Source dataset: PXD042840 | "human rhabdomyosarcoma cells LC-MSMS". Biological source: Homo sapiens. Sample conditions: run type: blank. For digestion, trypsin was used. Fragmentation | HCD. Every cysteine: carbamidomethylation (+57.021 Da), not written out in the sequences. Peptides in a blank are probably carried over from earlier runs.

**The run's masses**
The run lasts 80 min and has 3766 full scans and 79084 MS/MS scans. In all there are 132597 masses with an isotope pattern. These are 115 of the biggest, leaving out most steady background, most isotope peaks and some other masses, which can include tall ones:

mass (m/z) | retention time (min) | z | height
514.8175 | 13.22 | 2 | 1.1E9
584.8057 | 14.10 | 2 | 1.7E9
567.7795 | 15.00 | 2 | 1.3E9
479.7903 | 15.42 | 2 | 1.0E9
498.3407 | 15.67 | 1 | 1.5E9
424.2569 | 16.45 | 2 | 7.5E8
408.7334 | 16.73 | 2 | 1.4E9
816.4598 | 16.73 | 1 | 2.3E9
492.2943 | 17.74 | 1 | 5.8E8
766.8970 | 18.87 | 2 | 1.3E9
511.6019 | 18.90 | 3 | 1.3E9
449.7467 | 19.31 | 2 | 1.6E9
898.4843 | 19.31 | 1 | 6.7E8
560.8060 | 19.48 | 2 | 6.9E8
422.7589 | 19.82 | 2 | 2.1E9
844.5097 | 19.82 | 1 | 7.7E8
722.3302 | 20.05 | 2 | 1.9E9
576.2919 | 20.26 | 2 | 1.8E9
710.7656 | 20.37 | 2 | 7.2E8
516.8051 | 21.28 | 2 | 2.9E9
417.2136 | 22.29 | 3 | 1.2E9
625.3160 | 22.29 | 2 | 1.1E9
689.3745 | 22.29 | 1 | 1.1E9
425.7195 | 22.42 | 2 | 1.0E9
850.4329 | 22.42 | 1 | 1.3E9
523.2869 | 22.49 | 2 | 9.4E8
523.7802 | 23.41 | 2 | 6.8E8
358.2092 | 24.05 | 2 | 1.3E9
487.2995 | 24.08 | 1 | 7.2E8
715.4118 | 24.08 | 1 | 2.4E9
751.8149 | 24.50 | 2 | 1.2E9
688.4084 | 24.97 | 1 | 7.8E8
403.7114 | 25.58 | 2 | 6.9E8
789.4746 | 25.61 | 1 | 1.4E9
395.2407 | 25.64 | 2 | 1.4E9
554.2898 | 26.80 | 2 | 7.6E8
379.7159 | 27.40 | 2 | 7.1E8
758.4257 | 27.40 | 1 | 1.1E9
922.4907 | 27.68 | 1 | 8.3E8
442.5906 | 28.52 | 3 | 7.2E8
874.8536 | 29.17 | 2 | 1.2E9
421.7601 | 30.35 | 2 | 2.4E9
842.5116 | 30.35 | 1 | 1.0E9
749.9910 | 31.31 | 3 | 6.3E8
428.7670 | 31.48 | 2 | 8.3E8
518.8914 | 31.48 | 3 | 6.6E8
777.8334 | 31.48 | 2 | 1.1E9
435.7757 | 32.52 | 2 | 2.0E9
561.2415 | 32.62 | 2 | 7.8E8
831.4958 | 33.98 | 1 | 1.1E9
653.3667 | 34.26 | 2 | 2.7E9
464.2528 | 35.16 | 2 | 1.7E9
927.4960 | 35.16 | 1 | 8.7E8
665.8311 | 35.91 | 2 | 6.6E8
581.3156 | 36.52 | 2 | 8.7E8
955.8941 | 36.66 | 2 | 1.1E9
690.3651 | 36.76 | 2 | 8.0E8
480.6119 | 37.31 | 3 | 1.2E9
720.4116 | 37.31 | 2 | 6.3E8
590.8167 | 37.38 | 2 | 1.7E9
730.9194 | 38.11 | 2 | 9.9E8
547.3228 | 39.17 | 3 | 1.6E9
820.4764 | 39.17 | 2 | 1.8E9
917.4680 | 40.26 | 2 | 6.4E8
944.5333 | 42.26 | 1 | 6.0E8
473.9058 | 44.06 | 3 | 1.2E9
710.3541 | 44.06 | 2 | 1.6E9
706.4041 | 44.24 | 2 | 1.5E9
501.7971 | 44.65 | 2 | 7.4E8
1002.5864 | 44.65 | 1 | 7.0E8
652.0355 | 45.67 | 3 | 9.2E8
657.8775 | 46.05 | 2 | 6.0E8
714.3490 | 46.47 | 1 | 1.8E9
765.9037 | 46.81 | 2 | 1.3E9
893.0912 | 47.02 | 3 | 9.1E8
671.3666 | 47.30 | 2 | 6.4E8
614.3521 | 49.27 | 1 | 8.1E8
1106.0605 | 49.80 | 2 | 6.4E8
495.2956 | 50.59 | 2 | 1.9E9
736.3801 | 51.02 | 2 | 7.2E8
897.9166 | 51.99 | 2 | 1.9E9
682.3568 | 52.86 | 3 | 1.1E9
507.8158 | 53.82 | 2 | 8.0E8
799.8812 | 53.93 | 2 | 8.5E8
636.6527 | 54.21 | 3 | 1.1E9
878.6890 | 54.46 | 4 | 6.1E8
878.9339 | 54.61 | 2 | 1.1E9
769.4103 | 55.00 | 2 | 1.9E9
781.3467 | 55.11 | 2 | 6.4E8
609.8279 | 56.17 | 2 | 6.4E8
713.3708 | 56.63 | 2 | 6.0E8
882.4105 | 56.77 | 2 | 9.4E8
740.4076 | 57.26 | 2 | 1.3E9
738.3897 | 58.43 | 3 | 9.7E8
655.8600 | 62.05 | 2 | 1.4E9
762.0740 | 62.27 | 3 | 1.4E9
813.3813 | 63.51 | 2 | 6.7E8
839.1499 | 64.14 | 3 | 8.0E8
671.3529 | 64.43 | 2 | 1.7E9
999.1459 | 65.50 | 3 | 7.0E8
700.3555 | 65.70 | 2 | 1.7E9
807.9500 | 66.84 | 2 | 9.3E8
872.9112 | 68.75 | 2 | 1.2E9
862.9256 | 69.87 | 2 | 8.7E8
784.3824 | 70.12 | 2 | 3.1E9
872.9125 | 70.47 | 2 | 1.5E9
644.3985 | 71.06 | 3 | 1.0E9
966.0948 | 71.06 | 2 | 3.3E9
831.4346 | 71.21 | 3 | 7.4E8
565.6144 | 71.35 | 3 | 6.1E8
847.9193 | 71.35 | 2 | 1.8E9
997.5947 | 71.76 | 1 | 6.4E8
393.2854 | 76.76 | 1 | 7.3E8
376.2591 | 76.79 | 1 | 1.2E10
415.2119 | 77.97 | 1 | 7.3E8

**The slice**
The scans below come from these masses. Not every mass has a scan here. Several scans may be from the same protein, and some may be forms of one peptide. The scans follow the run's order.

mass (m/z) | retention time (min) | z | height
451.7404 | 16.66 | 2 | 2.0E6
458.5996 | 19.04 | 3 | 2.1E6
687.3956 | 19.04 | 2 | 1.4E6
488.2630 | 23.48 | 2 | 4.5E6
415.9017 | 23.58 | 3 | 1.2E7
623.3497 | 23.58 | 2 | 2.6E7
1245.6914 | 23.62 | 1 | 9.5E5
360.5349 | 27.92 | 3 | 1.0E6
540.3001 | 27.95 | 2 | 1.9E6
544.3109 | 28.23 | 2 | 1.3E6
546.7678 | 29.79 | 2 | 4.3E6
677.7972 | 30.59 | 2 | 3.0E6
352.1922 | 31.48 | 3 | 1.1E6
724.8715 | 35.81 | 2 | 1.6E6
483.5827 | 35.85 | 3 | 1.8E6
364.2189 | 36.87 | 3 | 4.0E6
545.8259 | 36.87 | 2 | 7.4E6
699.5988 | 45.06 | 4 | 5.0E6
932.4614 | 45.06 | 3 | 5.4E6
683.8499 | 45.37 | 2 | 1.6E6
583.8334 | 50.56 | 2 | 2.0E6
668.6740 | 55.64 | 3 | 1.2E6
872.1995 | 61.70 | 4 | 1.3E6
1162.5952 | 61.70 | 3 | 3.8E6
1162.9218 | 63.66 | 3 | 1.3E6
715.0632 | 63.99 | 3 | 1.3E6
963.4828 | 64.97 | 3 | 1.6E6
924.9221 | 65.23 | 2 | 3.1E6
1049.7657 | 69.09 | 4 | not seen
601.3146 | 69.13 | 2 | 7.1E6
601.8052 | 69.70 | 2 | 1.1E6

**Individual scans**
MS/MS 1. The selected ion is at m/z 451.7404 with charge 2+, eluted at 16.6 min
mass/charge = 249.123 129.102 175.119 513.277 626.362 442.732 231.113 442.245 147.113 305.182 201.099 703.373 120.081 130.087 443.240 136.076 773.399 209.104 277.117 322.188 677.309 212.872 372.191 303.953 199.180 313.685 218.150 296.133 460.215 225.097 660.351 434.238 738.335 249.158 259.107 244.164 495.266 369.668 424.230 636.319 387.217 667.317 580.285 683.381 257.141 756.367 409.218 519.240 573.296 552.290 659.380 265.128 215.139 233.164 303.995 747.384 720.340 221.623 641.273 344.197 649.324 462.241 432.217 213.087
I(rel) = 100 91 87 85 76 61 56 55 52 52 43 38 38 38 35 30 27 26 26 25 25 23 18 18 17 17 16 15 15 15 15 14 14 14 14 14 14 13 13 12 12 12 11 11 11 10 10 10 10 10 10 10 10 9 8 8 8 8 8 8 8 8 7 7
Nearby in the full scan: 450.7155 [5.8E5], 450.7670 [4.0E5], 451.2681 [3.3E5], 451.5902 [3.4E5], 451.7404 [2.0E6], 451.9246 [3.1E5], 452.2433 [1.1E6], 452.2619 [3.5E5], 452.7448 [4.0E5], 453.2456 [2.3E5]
Peak identities: y1 (147.113); y2 (218.150); y3 (305.182); y4 (442.245); y4++ (221.623); y5 (513.277); y5++ (257.141); y6 (626.362); y6++ (313.685); y7++ (387.217); b2 (277.117); b7 (756.367); y1-H2O (129.102); y1-NH3 (130.087); y4-H2O (424.230); y5-H2O (495.266); b2-H2O (259.107); b3-H2O (372.191); b5-H2O (580.285); b6-H2O (667.317); a2 (249.123); prec-H2O++ (442.732); internal AH (209.104); internal HS (225.097); internal AHS (296.133); internal LAH (322.188); internal LAHS (409.218); immonium F (120.081)
First choice: EFLAHSAK
Certainty: almost certain, 99%

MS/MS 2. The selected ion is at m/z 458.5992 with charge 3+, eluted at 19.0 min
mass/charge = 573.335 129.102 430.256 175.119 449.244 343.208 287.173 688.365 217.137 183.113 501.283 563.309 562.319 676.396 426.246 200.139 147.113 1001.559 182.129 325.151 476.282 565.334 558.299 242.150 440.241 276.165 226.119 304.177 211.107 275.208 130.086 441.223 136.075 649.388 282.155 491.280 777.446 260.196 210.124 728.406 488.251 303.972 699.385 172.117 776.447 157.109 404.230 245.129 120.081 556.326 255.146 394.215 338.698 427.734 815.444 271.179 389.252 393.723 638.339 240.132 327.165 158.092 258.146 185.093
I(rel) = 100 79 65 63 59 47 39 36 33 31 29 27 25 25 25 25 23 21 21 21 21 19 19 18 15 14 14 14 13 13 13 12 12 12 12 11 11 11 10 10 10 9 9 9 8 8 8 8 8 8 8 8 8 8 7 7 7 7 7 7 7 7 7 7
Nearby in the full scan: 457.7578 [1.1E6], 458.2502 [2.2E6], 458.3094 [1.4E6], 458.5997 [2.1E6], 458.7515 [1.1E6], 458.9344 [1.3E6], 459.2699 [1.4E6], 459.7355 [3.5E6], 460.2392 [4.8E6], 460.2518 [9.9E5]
Peak identities: y1 (147.113); y2 (275.208); y4 (491.280); y5 (562.319); y7 (776.447); y9 (1001.559); y9++ (501.283); y10++ (565.334); b2 (245.129); b6 (699.385); y1-H2O (129.102); y1-NH3 (130.086); y10-H2O++ (556.326); a2 (217.137)
First choice: MIKPQTLASEKK
Certainty: almost certain, 99%

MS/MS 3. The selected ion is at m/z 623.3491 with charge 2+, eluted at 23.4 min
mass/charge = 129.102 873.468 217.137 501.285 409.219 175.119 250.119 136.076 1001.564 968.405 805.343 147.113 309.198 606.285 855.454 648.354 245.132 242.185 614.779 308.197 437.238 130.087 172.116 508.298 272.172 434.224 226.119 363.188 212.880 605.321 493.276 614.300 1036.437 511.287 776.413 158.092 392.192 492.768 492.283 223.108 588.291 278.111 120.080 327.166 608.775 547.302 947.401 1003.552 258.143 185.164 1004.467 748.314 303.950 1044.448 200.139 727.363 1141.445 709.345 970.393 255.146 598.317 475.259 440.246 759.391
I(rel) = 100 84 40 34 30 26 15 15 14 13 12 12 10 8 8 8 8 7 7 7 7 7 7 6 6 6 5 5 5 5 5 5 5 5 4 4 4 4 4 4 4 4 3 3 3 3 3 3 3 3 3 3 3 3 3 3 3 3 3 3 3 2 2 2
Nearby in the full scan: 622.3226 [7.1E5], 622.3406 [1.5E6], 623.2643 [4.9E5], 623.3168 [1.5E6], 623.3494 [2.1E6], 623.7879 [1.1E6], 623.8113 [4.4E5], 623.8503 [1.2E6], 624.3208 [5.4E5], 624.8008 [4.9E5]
Relative to scan 2, this peptide measures about 128.09 Da lighter. Recurring here: scan 2's b2 and y1. Moved by the same mass, divided by the ion's charge: that scan's y4 to 363.188 (y3 here), y5 to 434.224 (y4 here), y7 to 648.354 (y6 here), y9 to 873.468 (y8 here), y9++ to 437.238 (y8++ here).
Peak identities: y1 (147.113); y3 (363.188); y4 (434.224); y6 (648.354); y7 (776.413); y8 (873.468); y8++ (437.238); y9 (1001.564); y9++ (501.285); b2 (245.132); y1-H2O (129.102); y1-NH3 (130.087); y2-H2O (258.143); y7-NH3 (759.391); y8-H2O (855.454); y9-H2O++ (492.283); y9-NH3++ (492.768); a2 (217.137); internal PQ (226.119); internal IK (242.185); internal PQT (327.166); internal PQTLA (511.287); internal PQTLAS (598.317)
First choice: MIKPQTLASEK
Certainty: almost certain, 99%

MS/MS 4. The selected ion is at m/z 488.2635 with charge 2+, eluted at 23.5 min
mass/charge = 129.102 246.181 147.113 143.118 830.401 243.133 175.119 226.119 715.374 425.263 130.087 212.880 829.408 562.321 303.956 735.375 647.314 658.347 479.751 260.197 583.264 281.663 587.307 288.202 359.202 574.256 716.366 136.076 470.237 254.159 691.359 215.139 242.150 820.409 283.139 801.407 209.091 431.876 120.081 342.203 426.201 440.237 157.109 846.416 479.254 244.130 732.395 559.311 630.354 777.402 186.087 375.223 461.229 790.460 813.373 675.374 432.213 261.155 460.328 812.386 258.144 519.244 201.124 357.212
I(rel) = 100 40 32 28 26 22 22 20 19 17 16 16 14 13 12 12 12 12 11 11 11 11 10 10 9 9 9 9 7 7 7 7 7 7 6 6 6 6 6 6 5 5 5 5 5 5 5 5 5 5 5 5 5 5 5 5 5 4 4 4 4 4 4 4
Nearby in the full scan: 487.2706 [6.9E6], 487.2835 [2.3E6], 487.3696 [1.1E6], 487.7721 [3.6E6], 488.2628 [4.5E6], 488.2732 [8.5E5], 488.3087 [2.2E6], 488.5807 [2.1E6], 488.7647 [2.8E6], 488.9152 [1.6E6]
Peak identities: y1 (147.113); y2 (261.155); b2 (254.159); b3 (440.237); b4 (587.307); b5 (658.347); b6 (715.374); b7 (829.408); y1-H2O (129.102); y1-NH3 (130.087); y2-NH3 (244.130); b7-NH3 (812.386); a4 (559.311); prec-H2O++ (479.254); prec-NH3++ (479.751); immonium F (120.081)
First choice: RPWFAGNK
Certainty: almost certain, 99%

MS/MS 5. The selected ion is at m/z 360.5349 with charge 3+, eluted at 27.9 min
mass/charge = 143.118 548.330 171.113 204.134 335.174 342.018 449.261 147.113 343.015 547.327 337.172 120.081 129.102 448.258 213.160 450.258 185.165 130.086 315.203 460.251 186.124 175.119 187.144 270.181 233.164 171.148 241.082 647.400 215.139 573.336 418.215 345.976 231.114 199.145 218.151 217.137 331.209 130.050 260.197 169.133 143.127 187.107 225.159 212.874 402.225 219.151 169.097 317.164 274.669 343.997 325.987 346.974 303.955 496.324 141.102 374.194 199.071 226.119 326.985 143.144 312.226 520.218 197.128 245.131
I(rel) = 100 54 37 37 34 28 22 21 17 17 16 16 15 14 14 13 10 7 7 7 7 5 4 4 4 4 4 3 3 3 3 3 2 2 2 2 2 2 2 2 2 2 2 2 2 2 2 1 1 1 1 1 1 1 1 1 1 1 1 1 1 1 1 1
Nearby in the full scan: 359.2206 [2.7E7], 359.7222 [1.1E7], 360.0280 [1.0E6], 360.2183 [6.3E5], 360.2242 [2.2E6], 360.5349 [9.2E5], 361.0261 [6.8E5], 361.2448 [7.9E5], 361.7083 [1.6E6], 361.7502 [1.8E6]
Peak identities: y1 (147.113); y2 (218.151); y3 (315.203); y1-H2O (129.102); y1-NH3 (130.086); b4-H2O (520.218); b6-H2O++ (374.194); immonium F (120.081)
First choice: QFFDKVPAK
Certainty: highly likely, 90%
Probably co-isolated: AVVLMGK/2 at m/z 359.22, with b2 (171.113); y2 (204.134); b3 (270.181); y3 (335.174); y4 (448.258); y5 (547.327)

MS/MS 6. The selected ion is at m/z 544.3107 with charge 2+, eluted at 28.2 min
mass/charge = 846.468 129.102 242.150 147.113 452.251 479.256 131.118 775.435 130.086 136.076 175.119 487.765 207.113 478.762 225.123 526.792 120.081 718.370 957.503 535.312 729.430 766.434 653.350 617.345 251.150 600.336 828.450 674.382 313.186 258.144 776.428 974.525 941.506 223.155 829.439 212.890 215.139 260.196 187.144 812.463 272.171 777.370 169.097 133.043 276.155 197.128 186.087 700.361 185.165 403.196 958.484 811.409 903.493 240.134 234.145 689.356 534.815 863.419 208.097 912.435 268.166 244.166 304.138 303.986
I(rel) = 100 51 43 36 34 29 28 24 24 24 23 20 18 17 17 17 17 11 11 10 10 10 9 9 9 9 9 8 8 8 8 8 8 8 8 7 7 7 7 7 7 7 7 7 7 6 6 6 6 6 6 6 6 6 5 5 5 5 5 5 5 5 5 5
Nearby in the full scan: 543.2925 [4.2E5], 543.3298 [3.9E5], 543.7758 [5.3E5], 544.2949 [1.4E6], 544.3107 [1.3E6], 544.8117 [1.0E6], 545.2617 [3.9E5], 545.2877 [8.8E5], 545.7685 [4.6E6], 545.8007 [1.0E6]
Peak identities: y1 (147.113); y2 (276.155); y5 (674.382); y6 (775.435); y7 (846.468); y8 (974.525); y8++ (487.765); b2 (242.150); b3 (313.186); b7 (812.463); b8 (941.506); y1-H2O (129.102); y1-NH3 (130.086); y2-H2O (258.144); y7-H2O (828.450); y7-NH3 (829.439); y8-NH3 (957.503); y8-H2O++ (478.762); y8-NH3++ (479.256); b2-NH3 (225.123); internal TL-CO (187.144); internal TL-H2O (197.128); internal TL (215.139)
First choice: LQATLREEK
Certainty: almost certain, 99%

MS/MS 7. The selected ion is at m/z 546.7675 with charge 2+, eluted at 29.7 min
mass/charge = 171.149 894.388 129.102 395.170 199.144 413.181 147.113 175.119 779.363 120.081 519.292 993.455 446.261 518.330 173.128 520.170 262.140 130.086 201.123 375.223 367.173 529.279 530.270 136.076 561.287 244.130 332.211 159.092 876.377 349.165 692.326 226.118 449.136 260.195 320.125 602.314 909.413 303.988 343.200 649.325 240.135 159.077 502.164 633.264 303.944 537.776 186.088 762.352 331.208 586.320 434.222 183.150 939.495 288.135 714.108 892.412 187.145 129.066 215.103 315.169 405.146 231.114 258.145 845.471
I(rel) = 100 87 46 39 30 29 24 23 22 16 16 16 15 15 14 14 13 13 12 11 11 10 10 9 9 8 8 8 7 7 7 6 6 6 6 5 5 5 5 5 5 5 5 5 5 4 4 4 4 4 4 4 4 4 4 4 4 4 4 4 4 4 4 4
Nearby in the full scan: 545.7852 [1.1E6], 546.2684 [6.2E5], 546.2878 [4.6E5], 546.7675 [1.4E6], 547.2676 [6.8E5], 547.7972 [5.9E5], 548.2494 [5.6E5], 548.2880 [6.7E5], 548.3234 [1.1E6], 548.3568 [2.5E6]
Peak identities: y1 (147.113); y2 (262.140); y3 (375.223); y4 (446.261); y5 (561.287); y6 (692.326); y7 (779.363); y8 (894.388); y9 (993.455); b2 (199.144); y1-H2O (129.102); y1-NH3 (130.086); y2-H2O (244.130); y8-H2O (876.377); a2 (171.149); internal VD (215.103); internal SMDA (405.146); internal DSMD (449.136)
First choice: VVDSMDALDK
Certainty: almost certain, 99%

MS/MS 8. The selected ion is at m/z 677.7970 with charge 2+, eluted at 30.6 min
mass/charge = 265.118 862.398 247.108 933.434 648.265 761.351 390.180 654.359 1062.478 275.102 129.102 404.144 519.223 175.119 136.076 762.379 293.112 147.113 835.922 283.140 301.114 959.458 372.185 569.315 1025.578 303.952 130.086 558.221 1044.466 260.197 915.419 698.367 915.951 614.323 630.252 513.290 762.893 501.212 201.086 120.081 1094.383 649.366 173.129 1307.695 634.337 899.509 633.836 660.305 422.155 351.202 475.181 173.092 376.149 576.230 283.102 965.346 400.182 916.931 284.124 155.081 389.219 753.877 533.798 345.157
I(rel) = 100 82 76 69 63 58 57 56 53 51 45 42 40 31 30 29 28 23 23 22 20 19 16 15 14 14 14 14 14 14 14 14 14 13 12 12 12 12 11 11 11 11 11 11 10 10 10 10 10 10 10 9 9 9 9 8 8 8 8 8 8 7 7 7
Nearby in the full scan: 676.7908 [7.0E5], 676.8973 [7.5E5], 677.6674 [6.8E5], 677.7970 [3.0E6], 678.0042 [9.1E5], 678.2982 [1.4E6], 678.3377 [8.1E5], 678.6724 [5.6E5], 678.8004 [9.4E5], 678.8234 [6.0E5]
Peak identities: y1 (147.113); y7 (933.434); y8 (1062.478); b2 (293.112); b3 (422.155); y1-H2O (129.102); y1-NH3 (130.086); y7-H2O (915.419); y8-H2O (1044.466); b2-H2O (275.102); b3-H2O (404.144); a2 (265.118); immonium Y (136.076)
First choice: EYEDQEEERK
Certainty: more likely than not, 70%

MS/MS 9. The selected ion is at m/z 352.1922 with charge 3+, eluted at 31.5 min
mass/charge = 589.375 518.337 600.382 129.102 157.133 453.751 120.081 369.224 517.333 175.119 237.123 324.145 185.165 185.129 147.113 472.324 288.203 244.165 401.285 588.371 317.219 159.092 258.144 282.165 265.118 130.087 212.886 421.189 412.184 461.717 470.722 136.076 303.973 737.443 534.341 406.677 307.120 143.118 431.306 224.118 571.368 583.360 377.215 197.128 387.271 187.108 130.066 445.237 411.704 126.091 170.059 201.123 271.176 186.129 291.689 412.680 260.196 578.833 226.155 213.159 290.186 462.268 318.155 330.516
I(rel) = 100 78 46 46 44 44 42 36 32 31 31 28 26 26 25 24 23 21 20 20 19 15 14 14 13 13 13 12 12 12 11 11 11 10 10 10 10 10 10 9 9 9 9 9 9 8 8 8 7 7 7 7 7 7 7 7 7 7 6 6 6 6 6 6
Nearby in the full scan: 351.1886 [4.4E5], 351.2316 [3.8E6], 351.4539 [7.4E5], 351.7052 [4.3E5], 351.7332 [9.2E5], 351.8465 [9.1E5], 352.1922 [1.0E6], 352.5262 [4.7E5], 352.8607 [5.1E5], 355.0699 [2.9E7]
Peak identities: y1 (175.119); y2 (288.203); y3 (401.285); y4 (472.324); y5 (600.382); y6 (737.443); y6++ (369.224); y7++ (462.268); y2-NH3 (271.176); y5-NH3 (583.360); y7-NH3++ (453.751); immonium W (159.092)
First choice: MWHQALLR
Certainty: almost certain, 99%

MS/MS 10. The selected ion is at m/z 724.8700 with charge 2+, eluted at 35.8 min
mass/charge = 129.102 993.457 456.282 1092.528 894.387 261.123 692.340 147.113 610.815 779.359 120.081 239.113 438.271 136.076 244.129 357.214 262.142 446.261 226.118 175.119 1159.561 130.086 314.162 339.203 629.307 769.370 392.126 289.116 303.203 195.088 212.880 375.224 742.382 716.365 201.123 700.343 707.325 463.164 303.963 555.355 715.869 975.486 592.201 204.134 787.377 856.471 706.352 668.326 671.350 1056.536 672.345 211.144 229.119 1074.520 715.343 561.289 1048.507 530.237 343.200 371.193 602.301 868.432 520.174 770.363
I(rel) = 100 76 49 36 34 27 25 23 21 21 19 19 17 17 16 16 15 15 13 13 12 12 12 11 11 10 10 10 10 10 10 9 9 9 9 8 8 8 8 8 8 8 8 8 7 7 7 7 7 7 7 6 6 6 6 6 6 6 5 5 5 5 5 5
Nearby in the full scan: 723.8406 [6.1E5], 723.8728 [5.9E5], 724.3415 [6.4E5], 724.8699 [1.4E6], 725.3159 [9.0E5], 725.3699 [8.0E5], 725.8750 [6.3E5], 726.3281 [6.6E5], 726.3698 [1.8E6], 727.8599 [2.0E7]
Compared with scan 7, the neutral mass is about 356.20 Da heavier. Shared peaks include that scan's y2, y3, y4, y5, y6, y7, y8 and y9. Moved by the same mass: scan 7's b2 to 555.355 (b5 here).
Peak identities: y1 (147.113); y2 (262.142); y3 (375.224); y4 (446.261); y5 (561.289); y6 (692.340); y7 (779.359); y8 (894.387); y9 (993.457); y10 (1092.528); y11++ (610.815); y12++ (668.326); b2 (229.119); b3 (357.214); b4 (456.282); b5 (555.355); b10 (1074.520); y1-H2O (129.102); y1-NH3 (130.086); y2-H2O (244.129); y11-NH3++ (602.301); b3-H2O (339.203); b4-H2O (438.271); a2 (201.123); prec-H2O++ (715.869); prec-NH3++ (716.365); internal DKV (343.200)
First choice: LDKVVDSMDALDK
Certainty: almost certain, 99%

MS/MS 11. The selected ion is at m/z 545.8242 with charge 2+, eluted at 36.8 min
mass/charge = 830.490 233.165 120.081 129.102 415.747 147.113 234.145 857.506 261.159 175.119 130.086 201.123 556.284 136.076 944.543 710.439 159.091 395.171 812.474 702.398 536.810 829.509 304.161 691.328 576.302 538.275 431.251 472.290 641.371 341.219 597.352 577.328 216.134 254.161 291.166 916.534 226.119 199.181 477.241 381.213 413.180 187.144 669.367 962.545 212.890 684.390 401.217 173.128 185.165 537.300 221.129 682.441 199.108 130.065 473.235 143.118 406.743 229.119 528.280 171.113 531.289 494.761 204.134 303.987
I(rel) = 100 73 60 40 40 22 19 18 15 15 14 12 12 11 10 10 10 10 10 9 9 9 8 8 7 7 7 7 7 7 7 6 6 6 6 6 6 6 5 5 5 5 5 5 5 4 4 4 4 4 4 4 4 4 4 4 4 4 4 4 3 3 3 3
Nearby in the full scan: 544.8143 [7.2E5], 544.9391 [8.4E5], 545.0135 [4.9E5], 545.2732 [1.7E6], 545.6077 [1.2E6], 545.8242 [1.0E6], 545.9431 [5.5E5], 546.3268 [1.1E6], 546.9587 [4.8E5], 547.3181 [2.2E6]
Peak identities: y1 (147.113); y2 (234.145); y3 (381.213); y7 (830.490); y7++ (415.747); y8++ (472.290); b2 (261.159); b6 (710.439); b7 (857.506); b8 (944.543); y1-H2O (129.102); y1-NH3 (130.086); y2-H2O (216.134); y7-H2O (812.474); y7-H2O++ (406.743); a2 (233.165); a6 (682.441); a7 (829.509); internal PR (254.161); internal PRPVF (597.352); immonium F (120.081)
First choice: FLPRPVFSK
Certainty: almost certain, 99%
Probably co-isolated: NRPTSISWDGLDSGK/3 at m/z 544.94, with y2 (204.134); y3 (291.166); b5 (556.284); y6 (576.302); b6 (669.367); y7 (691.328)

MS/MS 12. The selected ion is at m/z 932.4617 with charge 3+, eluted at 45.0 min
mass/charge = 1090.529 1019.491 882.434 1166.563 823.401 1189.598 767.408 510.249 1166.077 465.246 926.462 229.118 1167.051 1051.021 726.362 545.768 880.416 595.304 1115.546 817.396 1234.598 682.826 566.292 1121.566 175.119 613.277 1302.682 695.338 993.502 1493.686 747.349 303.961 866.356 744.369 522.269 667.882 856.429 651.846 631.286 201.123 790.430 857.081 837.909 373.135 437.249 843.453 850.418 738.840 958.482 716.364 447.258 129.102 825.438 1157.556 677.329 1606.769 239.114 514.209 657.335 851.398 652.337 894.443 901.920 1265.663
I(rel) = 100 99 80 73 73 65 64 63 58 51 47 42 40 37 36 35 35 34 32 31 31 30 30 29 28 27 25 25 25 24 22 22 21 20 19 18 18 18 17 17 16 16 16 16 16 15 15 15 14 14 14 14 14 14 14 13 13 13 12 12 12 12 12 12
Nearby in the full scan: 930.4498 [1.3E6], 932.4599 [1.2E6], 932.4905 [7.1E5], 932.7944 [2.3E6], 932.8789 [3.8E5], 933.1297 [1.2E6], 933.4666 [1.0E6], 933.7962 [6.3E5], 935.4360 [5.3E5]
Peak identities: y1 (175.119); y7 (767.408); y8 (882.434); y9 (1019.491); y9++ (510.249); y10 (1090.529); y10++ (545.768); y11 (1189.598); y11++ (595.304); y12 (1302.682); y12++ (651.846); y13++ (716.364); y15++ (837.909); y17++ (958.482); y19++ (1051.021); y20++ (1115.546); y21++ (1166.077); y22++ (1234.598); y22+++ (823.401); b2 (229.118); b4 (465.246); b5 (566.292); b6 (695.338); b8 (880.416); b9 (993.502); b10 (1121.566); b12++ (682.826); b13 (1493.686); b13++ (747.349); b14 (1606.769); y21-NH3++ (1157.556); b6-H2O (677.329); b13-NH3++ (738.840); a2 (201.123); a4 (437.249); prec-H2O+++ (926.462); internal HT (239.114); internal NEE (373.135)
First choice: DLVHTEGQLQNEEIVAHDGSATYLR
Certainty: almost certain, 99%

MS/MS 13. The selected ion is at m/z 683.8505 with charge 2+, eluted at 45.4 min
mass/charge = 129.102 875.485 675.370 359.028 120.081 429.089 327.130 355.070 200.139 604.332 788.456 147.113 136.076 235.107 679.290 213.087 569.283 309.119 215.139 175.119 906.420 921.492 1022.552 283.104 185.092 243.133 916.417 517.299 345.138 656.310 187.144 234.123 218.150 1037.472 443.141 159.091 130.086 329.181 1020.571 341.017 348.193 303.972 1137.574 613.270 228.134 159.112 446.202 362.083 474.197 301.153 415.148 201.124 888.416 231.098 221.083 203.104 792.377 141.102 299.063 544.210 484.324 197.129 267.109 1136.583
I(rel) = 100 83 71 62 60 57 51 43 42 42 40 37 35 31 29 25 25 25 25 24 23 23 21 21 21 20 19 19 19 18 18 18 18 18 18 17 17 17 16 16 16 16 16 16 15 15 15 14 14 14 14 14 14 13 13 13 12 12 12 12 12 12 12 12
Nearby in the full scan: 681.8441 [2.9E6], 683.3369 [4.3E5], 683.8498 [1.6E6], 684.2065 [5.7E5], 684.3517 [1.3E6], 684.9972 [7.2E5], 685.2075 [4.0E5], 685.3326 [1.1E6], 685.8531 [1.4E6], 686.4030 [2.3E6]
Peak identities: y1 (147.113); y2 (218.150); y5 (517.299); y6 (604.332); y7 (675.370); y8 (788.456); y9 (875.485); y10 (1022.552); y11 (1136.583); b2 (231.098); b3 (345.138); y1-H2O (129.102); y1-NH3 (130.086); y2-H2O (200.139); y2-NH3 (201.124); y3-H2O (329.181); b2-H2O (213.087); b3-H2O (327.130); b4-H2O (474.197); a2 (203.104); internal FSL (348.193); immonium F (120.081)
First choice: ETNFSLASGLEAK
Certainty: almost certain, 99%

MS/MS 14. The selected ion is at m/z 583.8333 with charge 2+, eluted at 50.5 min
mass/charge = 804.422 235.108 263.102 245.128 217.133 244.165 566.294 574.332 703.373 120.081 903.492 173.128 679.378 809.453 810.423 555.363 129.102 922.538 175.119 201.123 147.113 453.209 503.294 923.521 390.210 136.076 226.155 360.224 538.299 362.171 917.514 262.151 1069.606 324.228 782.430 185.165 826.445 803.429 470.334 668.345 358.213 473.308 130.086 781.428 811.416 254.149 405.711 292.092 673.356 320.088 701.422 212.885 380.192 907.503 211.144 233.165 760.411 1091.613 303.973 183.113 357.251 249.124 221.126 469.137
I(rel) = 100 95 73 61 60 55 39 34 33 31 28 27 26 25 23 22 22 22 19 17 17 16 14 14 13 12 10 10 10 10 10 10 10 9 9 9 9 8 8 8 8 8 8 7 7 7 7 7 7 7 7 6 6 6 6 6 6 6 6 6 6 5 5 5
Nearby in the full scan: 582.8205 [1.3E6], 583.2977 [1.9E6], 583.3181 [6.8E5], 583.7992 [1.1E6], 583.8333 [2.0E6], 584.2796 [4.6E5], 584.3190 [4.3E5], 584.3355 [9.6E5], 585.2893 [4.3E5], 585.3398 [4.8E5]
Peak identities: y1 (147.113); y2 (244.165); y3 (357.251); y7 (809.453); y8 (922.538); y9 (1069.606); b2 (245.128); b3 (358.213); b6 (673.356); b7 (810.423); b7++ (405.711); y1-H2O (129.102); y1-NH3 (130.086); y2-H2O (226.155); a2 (217.133); internal EHI (380.192); internal SVEH (453.209); immonium F (120.081)
First choice: PFISVEHIPK
Certainty: almost certain, 99%

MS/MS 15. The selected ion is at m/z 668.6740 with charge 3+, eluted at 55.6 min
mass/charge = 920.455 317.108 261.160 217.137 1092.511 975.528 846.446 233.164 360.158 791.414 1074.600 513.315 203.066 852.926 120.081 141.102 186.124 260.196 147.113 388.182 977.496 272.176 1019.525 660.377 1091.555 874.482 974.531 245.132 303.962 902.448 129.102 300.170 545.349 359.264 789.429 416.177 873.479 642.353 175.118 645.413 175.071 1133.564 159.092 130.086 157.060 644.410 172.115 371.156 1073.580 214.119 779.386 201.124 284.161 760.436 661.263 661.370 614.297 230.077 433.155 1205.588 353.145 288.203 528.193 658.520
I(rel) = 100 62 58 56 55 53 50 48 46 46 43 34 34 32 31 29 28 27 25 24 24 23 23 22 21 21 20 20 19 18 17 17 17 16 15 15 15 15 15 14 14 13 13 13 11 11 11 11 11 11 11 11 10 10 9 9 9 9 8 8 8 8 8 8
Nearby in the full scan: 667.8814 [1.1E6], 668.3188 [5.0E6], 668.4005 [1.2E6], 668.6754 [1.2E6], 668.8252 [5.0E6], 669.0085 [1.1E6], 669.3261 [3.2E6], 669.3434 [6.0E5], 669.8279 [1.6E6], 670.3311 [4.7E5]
Peak identities: y1 (147.113); y9 (1091.555); y13++ (779.386); y14++ (852.926); b2 (300.170); b5 (661.370); y1-H2O (129.102); y1-NH3 (130.086); b15-H2O++ (920.455); a2 (272.176); immonium F (120.081); immonium W (159.092)
First choice: LWFTLDHPPKDWAYSK
Certainty: highly likely, 90%

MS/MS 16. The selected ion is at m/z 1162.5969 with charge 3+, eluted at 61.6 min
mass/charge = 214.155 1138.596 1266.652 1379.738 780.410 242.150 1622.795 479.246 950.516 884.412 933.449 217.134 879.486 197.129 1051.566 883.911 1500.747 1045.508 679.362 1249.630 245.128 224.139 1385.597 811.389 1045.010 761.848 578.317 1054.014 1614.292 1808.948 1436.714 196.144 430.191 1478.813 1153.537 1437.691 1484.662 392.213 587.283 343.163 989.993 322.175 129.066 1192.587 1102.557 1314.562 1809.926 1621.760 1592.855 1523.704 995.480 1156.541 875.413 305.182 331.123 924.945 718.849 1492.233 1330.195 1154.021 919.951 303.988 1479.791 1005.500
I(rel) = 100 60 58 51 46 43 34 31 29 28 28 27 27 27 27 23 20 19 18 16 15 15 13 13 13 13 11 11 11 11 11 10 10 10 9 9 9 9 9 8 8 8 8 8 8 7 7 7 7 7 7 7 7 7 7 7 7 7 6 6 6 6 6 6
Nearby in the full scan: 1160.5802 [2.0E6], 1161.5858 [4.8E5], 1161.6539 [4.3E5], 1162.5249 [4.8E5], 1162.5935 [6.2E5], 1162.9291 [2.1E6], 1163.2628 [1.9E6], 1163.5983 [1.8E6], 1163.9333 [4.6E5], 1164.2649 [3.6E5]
Peak identities: y3 (305.182); y4 (392.213); y5 (479.246); y6 (578.317); y7 (679.362); y8 (780.410); y9 (879.486); y10 (950.516); y11 (1051.566); y12 (1138.596); y13 (1266.652); y14 (1379.738); y15 (1478.813); y16 (1592.855); y18 (1808.948); y30++ (1500.747); y32++ (1622.795); b2 (242.150); b20++ (1054.014); y13-NH3 (1249.630); y30-NH3++ (1492.233); y32-NH3++ (1614.292); b2-H2O (224.139); b3-NH3 (322.175); b8-NH3 (811.389); b19-H2O++ (995.480); b20-H2O++ (1045.010); b20-NH3++ (1045.508); a2 (214.155); internal PF-CO (217.134); internal PF (245.128); internal SEN (331.123); internal ENV (343.163); internal VSEN (430.191); internal PFPSGT (587.283)
First choice: QIPFPSGTPLHANSMVSENVIQSTAVTTVSSGTK
Certainty: almost certain, 99%

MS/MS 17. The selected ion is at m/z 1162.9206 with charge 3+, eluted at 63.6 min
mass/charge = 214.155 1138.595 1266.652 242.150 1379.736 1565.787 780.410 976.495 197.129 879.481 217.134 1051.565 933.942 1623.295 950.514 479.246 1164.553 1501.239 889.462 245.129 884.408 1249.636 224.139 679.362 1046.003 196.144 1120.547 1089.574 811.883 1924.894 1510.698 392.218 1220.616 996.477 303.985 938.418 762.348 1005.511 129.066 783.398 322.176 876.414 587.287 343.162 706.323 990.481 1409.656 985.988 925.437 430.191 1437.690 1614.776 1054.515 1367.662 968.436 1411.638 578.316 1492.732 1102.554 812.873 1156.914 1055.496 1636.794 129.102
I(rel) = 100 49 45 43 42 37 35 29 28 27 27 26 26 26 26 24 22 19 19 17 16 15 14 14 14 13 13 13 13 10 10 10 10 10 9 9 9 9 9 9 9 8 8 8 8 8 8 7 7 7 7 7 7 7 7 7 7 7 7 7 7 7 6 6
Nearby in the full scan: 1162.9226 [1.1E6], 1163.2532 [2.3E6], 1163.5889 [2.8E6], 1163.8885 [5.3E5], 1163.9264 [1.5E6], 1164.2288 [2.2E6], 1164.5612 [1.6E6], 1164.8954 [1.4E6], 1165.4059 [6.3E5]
Against scan 16, the neutral mass is about 0.97 Da heavier. The peaks in common include that scan's y7, y8, y9, y10, y11, y12, y13 and y14. Shifted by that mass, divided by the ion's charge: scan 16's b20++ to 1054.515, y30++ to 1501.239, y32++ to 1623.295.
Peak identities: y4 (392.218); y5 (479.246); y6 (578.316); y7 (679.362); y8 (780.410); y9 (879.481); y10 (950.514); y11 (1051.565); y12 (1138.595); y13 (1266.652); y14 (1379.736); y30++ (1501.239); y32++ (1623.295); b2 (242.150); b20++ (1054.515); y1-H2O (129.102); y13-NH3 (1249.636); y30-NH3++ (1492.732); y31-H2O++ (1565.787); y32-NH3++ (1614.776); b2-H2O (224.139); b3-NH3 (322.176); b20-NH3++ (1046.003); a2 (214.155); prec-H2O+++ (1156.914); internal PF-CO (217.134); internal PF (245.129); internal ENV (343.162); internal VSEN (430.191)
First choice: QIPFPSGTPLHAN(+0.98)SMVSENVIQSTAVTTVSSGTK
Certainty: about even, 50%
Next best: QIPFPSGTPLHANSMVSEN(+0.98)VIQSTAVTTVSSGTK (less likely, 25%)
Localization is not certain.

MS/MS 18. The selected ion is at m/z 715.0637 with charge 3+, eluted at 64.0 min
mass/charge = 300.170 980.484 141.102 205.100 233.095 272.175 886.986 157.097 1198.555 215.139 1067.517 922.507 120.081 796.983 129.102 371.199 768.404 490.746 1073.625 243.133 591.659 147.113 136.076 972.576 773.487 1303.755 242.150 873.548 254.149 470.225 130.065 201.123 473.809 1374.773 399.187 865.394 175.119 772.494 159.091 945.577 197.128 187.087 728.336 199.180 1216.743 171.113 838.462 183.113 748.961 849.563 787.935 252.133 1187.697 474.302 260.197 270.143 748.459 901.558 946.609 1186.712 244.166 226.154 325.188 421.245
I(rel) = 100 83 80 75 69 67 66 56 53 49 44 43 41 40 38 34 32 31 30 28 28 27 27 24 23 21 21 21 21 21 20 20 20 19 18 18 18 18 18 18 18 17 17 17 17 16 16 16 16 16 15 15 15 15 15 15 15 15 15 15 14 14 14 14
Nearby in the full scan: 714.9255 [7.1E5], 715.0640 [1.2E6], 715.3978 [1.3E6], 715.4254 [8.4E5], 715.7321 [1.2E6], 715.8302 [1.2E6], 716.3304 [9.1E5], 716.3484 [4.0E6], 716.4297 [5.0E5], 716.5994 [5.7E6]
Peak identities: y1 (147.113); y2 (260.197); y7 (772.494); y8 (873.548); y12 (1303.755); y13 (1374.773); y15++ (787.935); y16++ (838.462); y17++ (886.986); y17+++ (591.659); y18++ (922.507); b2 (300.170); y1-H2O (129.102); a2 (272.175); internal APT-H2O (252.133); internal APT (270.143); internal PTAE (399.187); internal PTAEA (470.225); immonium W (159.091)
First choice: IWAPTAEASTELTGLKDVIK
Certainty: almost certain, 99%

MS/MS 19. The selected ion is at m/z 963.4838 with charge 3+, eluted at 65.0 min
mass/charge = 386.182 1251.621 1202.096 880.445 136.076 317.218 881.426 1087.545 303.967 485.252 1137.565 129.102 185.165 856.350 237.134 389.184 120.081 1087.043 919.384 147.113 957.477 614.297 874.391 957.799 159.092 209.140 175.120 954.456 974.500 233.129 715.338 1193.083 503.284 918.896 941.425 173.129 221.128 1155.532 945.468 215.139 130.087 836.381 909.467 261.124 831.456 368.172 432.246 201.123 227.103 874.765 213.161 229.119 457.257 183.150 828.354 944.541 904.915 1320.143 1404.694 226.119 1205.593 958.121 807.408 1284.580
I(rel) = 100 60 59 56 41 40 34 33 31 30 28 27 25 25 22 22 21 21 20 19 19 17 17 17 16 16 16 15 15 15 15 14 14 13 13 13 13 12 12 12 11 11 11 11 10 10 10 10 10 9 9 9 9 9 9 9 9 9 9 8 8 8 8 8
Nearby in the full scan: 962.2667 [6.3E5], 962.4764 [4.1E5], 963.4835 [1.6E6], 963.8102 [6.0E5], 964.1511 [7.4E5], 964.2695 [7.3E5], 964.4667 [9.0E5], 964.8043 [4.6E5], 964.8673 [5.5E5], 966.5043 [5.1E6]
Peak identities: y1 (147.113); y3 (317.218); y4 (432.246); y5 (503.284); y8 (831.456); y9 (944.541); y16++ (909.467); y19++ (1087.043); y20++ (1137.565); y21++ (1202.096); y22++ (1251.621); y23++ (1320.143); b3 (386.182); b4 (485.252); b5 (614.297); b6 (715.338); b8 (941.425); b20++ (1193.083); y1-H2O (129.102); y1-NH3 (130.087); b3-H2O (368.172); a2 (221.128); a4 (457.257); prec-NH3+++ (957.477); internal TV-CO (173.129); internal TV (201.123); internal HV-CO (209.140); internal PE (227.103); internal VE (229.119); internal HV (237.134); internal WTT (389.184); immonium F (120.081); immonium W (159.092); y19++ 13C (1087.545)
First choice: TFHVETPEEREEWTTAIQTVADGLK as its M+1 isotope
Certainty: almost certain, 99%

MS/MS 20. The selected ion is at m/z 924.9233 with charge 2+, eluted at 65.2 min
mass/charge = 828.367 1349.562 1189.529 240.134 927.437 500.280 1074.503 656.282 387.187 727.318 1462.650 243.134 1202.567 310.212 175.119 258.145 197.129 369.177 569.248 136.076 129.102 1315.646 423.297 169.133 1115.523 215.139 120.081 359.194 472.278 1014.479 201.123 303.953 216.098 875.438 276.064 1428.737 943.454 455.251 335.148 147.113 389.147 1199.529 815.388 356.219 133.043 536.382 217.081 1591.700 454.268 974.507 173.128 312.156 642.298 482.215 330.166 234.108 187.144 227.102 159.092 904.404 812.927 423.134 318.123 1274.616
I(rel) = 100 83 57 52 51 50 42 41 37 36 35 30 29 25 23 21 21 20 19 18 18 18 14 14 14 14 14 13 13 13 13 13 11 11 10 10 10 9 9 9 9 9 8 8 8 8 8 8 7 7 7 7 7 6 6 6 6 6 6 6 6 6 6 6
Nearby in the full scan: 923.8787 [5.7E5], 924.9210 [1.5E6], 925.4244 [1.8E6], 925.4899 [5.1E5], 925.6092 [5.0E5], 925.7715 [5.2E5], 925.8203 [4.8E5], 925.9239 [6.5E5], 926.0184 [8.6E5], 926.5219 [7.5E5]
Peak identities: y1 (175.119); y2 (335.148); y3 (482.215); y4 (569.248); y5 (656.282); y6 (727.318); y7 (828.367); y8 (927.437); y9 (1074.503); y10 (1189.529); y11 (1349.562); y12 (1462.650); y13 (1591.700); b3 (258.145); b4 (387.187); y2-NH3 (318.123); b3-H2O (240.134); b4-H2O (369.177); b6-H2O (642.298); a4 (359.194); internal SL-CO (173.128); internal SL (201.123); internal LE-CO (215.139); internal LE (243.134); internal CD (276.064); internal SLE-H2O (312.156); internal SLE (330.166); internal LEL (356.219); internal LCD (389.147); internal CDF (423.134); immonium F (120.081); immonium C(cam) (133.043)
First choice: GSLELCDFVTASSFCR
Certainty: almost certain, 99%

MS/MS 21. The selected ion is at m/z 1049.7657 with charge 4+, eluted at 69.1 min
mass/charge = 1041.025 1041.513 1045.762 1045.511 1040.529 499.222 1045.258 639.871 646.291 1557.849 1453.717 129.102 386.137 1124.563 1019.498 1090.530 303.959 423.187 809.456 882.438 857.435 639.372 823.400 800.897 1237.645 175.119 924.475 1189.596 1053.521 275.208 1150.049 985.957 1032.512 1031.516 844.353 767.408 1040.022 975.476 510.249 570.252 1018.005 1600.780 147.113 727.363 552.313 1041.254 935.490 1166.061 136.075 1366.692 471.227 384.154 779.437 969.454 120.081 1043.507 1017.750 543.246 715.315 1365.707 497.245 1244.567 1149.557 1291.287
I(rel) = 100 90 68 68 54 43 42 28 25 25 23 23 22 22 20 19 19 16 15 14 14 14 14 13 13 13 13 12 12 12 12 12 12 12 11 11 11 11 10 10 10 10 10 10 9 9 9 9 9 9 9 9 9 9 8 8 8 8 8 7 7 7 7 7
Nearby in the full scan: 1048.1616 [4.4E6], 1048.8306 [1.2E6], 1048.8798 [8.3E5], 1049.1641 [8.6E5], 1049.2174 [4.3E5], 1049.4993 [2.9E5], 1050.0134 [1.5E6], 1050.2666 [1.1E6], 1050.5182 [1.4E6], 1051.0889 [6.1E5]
Against scan 12, the neutral mass is about 1400.67 Da heavier. Shared peaks include that scan's y7, y8, y9, y9++, y10, y11, y21++ and y22+++.
Peak identities: y1 (175.119); y4 (552.313); y7 (767.408); y8 (882.438); y9 (1019.498); y9++ (510.249); y10 (1090.530); y11 (1189.596); y21++ (1166.061); y22+++ (823.400); y26-NH3++ (1453.717); b4-H2O (423.187); b5-H2O (570.252); b16-NH3++ (975.476); prec-H2O++++ (1045.258); prec-NH3++++ (1045.511); immonium F (120.081); immonium Y (136.075); prec-NH3++++ 13C (1045.762)
First choice: EPVDFEQWIEKDLVHTEGQLQNEEIVAHDGSATYLR
Certainty: highly likely, 90%

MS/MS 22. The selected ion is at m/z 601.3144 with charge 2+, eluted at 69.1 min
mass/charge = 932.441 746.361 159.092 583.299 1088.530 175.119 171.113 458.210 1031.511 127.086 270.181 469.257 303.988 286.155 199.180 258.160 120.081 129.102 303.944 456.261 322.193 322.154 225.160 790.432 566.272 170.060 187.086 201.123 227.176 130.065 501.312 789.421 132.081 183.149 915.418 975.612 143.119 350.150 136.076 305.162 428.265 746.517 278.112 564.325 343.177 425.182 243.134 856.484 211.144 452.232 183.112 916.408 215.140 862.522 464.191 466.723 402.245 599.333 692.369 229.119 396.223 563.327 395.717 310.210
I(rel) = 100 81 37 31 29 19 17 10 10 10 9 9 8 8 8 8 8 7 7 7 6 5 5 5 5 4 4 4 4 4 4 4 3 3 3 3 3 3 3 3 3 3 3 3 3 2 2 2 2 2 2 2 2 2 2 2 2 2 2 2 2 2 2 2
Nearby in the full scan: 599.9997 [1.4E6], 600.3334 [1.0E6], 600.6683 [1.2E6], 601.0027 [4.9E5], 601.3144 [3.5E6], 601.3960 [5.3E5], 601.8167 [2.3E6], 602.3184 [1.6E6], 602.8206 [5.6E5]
Peak identities: y1 (175.119); y3 (469.257); y4 (583.299); y5 (746.361); y6 (932.441); y6++ (466.723); y7 (1031.511); y8 (1088.530); b2 (171.113); b3 (270.181); b4 (456.261); y2-NH3 (305.162); y3-NH3 (452.232); y4-NH3 (566.272); y6-NH3 (915.418); y6-NH3++ (458.210); a2 (143.119); a4 (428.265); internal VW-CO (258.160); internal YN (278.112); internal VW (286.155); internal WY-CO (322.154); internal GVW (343.177); internal WY (350.150); internal YNF (425.182); internal WYN (464.191); immonium F (120.081); immonium Y (136.076); immonium W (159.092)
First choice: LGVWYNFFR
Certainty: almost certain, 99%

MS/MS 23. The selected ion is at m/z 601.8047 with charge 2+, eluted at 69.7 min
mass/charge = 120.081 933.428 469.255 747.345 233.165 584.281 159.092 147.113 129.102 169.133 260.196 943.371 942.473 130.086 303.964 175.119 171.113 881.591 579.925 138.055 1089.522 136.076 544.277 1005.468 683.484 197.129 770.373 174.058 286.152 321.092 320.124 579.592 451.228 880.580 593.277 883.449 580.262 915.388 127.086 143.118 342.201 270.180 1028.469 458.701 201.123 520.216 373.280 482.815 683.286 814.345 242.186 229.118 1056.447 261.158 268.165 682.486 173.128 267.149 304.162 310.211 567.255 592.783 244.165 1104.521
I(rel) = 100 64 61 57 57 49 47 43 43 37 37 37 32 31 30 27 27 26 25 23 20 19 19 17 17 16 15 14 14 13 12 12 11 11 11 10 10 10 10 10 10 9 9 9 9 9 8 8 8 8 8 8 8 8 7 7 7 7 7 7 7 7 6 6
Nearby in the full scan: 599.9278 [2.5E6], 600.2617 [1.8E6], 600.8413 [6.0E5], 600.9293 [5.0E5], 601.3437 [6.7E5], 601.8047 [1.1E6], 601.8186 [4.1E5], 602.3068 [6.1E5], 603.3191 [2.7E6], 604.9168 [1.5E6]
Relative to scan 22, this peptide measures about 0.98 Da heavier. The peaks in common include scan 22's b2, b3, y1 and y3. Moved by the same mass: scan 22's y4 to 584.281, y5 to 747.345, y6 to 933.428, y8 to 1089.522.
Peak identities: y1 (175.119); y3 (469.255); y4 (584.281); y5 (747.345); y6 (933.428); y8 (1089.522); b2 (171.113); b3 (270.180); y4-NH3 (567.255); y6-NH3++ (458.701); a2 (143.118); a3 (242.186); immonium F (120.081); immonium Y (136.076); immonium W (159.092)
First choice: LGVWYN(+0.98)FFR
Certainty: almost certain, 99%

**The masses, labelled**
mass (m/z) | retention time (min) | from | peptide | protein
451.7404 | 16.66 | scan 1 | EFLAHSAK | THOC3
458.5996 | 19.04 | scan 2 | MIKPQTLASEKK | PRXL2A
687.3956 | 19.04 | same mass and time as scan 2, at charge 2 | MIKPQTLASEKK | PRXL2A
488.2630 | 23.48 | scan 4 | RPWFAGNK | GSTM1
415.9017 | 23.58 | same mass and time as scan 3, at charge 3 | MIKPQTLASEK | PRXL2A
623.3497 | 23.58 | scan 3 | MIKPQTLASEK | PRXL2A
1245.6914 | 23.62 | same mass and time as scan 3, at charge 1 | MIKPQTLASEK | PRXL2A
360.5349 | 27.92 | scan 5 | QFFDKVPAK | GFRA1
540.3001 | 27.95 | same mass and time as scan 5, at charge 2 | QFFDKVPAK | GFRA1
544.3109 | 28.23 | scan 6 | LQATLREEK | AIMP1
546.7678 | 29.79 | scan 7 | VVDSMDALDK | MRPL47
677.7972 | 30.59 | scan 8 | EYEDQEEERK (uncertain) | -
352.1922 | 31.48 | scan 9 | MWHQALLR | CTSA
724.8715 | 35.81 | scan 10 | LDKVVDSMDALDK | MRPL47
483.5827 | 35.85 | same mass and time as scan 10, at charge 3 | LDKVVDSMDALDK | MRPL47
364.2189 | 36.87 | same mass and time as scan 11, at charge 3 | FLPRPVFSK | GSTM1
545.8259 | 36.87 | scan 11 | FLPRPVFSK | GSTM1
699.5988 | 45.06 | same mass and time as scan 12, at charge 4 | DLVHTEGQLQNEEIVAHDGSATYLR | IFT25
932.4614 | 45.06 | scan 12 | DLVHTEGQLQNEEIVAHDGSATYLR | IFT25
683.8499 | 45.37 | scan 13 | ETNFSLASGLEAK | GFRA1
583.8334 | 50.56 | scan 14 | PFISVEHIPK | a variant or close relative of GFRA1
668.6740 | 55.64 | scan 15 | LWFTLDHPPKDWAYSK | CYB5R1
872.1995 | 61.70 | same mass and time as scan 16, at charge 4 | QIPFPSGTPLHANSMVSENVIQSTAVTTVSSGTK | AIMP1
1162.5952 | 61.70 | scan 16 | QIPFPSGTPLHANSMVSENVIQSTAVTTVSSGTK | AIMP1
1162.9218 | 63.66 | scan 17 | QIPFPSGTPLHAN(+0.98)SMVSENVIQSTAVTTVSSGTK (uncertain) | AIMP1, if the peptide is right
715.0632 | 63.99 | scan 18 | IWAPTAEASTELTGLKDVIK | DCAF8
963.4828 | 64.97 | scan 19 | TFHVETPEEREEWTTAIQTVADGLK as its M+1 isotope | AKT1
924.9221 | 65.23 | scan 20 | GSLELCDFVTASSFCR | IMP3
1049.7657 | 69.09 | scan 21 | EPVDFEQWIEKDLVHTEGQLQNEEIVAHDGSATYLR | IFT25
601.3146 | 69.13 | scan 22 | LGVWYNFFR | PRXL2A
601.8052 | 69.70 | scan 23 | LGVWYN(+0.98)FFR | PRXL2A

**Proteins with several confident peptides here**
- Scans 2, 3, 22 and 23: 3 peptides of Peroxiredoxin-like 2A (PRXL2A, Q9BRX8). These scans cover residues 156-164 and 218-229 of its 229 residues.
- Scans 4 and 11: 2 peptides of Glutathione S-transferase Mu 1 (GSTM1, P09488). These scans cover residues 145-152 and 203-211 of its 218 residues.
- Scans 5, 13 and 14: 3 peptides of GDNF family receptor alpha-1 (GFRA1, P56159) or of its close relatives.
- Scans 6 and 16: 2 peptides of Aminoacyl tRNA synthase complex-interacting multifunctional protein 1 (AIMP1, Q12904). These scans cover residues 38-46 and 77-110 of its 312 residues. Scan 17 may belong here too.
- Scans 7 and 10: 2 peptides of Large ribosomal subunit protein uL29m (MRPL47, Q9HD33). These scans cover residues 132-144 of its 250 residues.
- Scans 12 and 21: 2 peptides of Intraflagellar transport protein 25 homolog (IFT25, Q9Y547). These scans cover residues 81-116 of its 144 residues.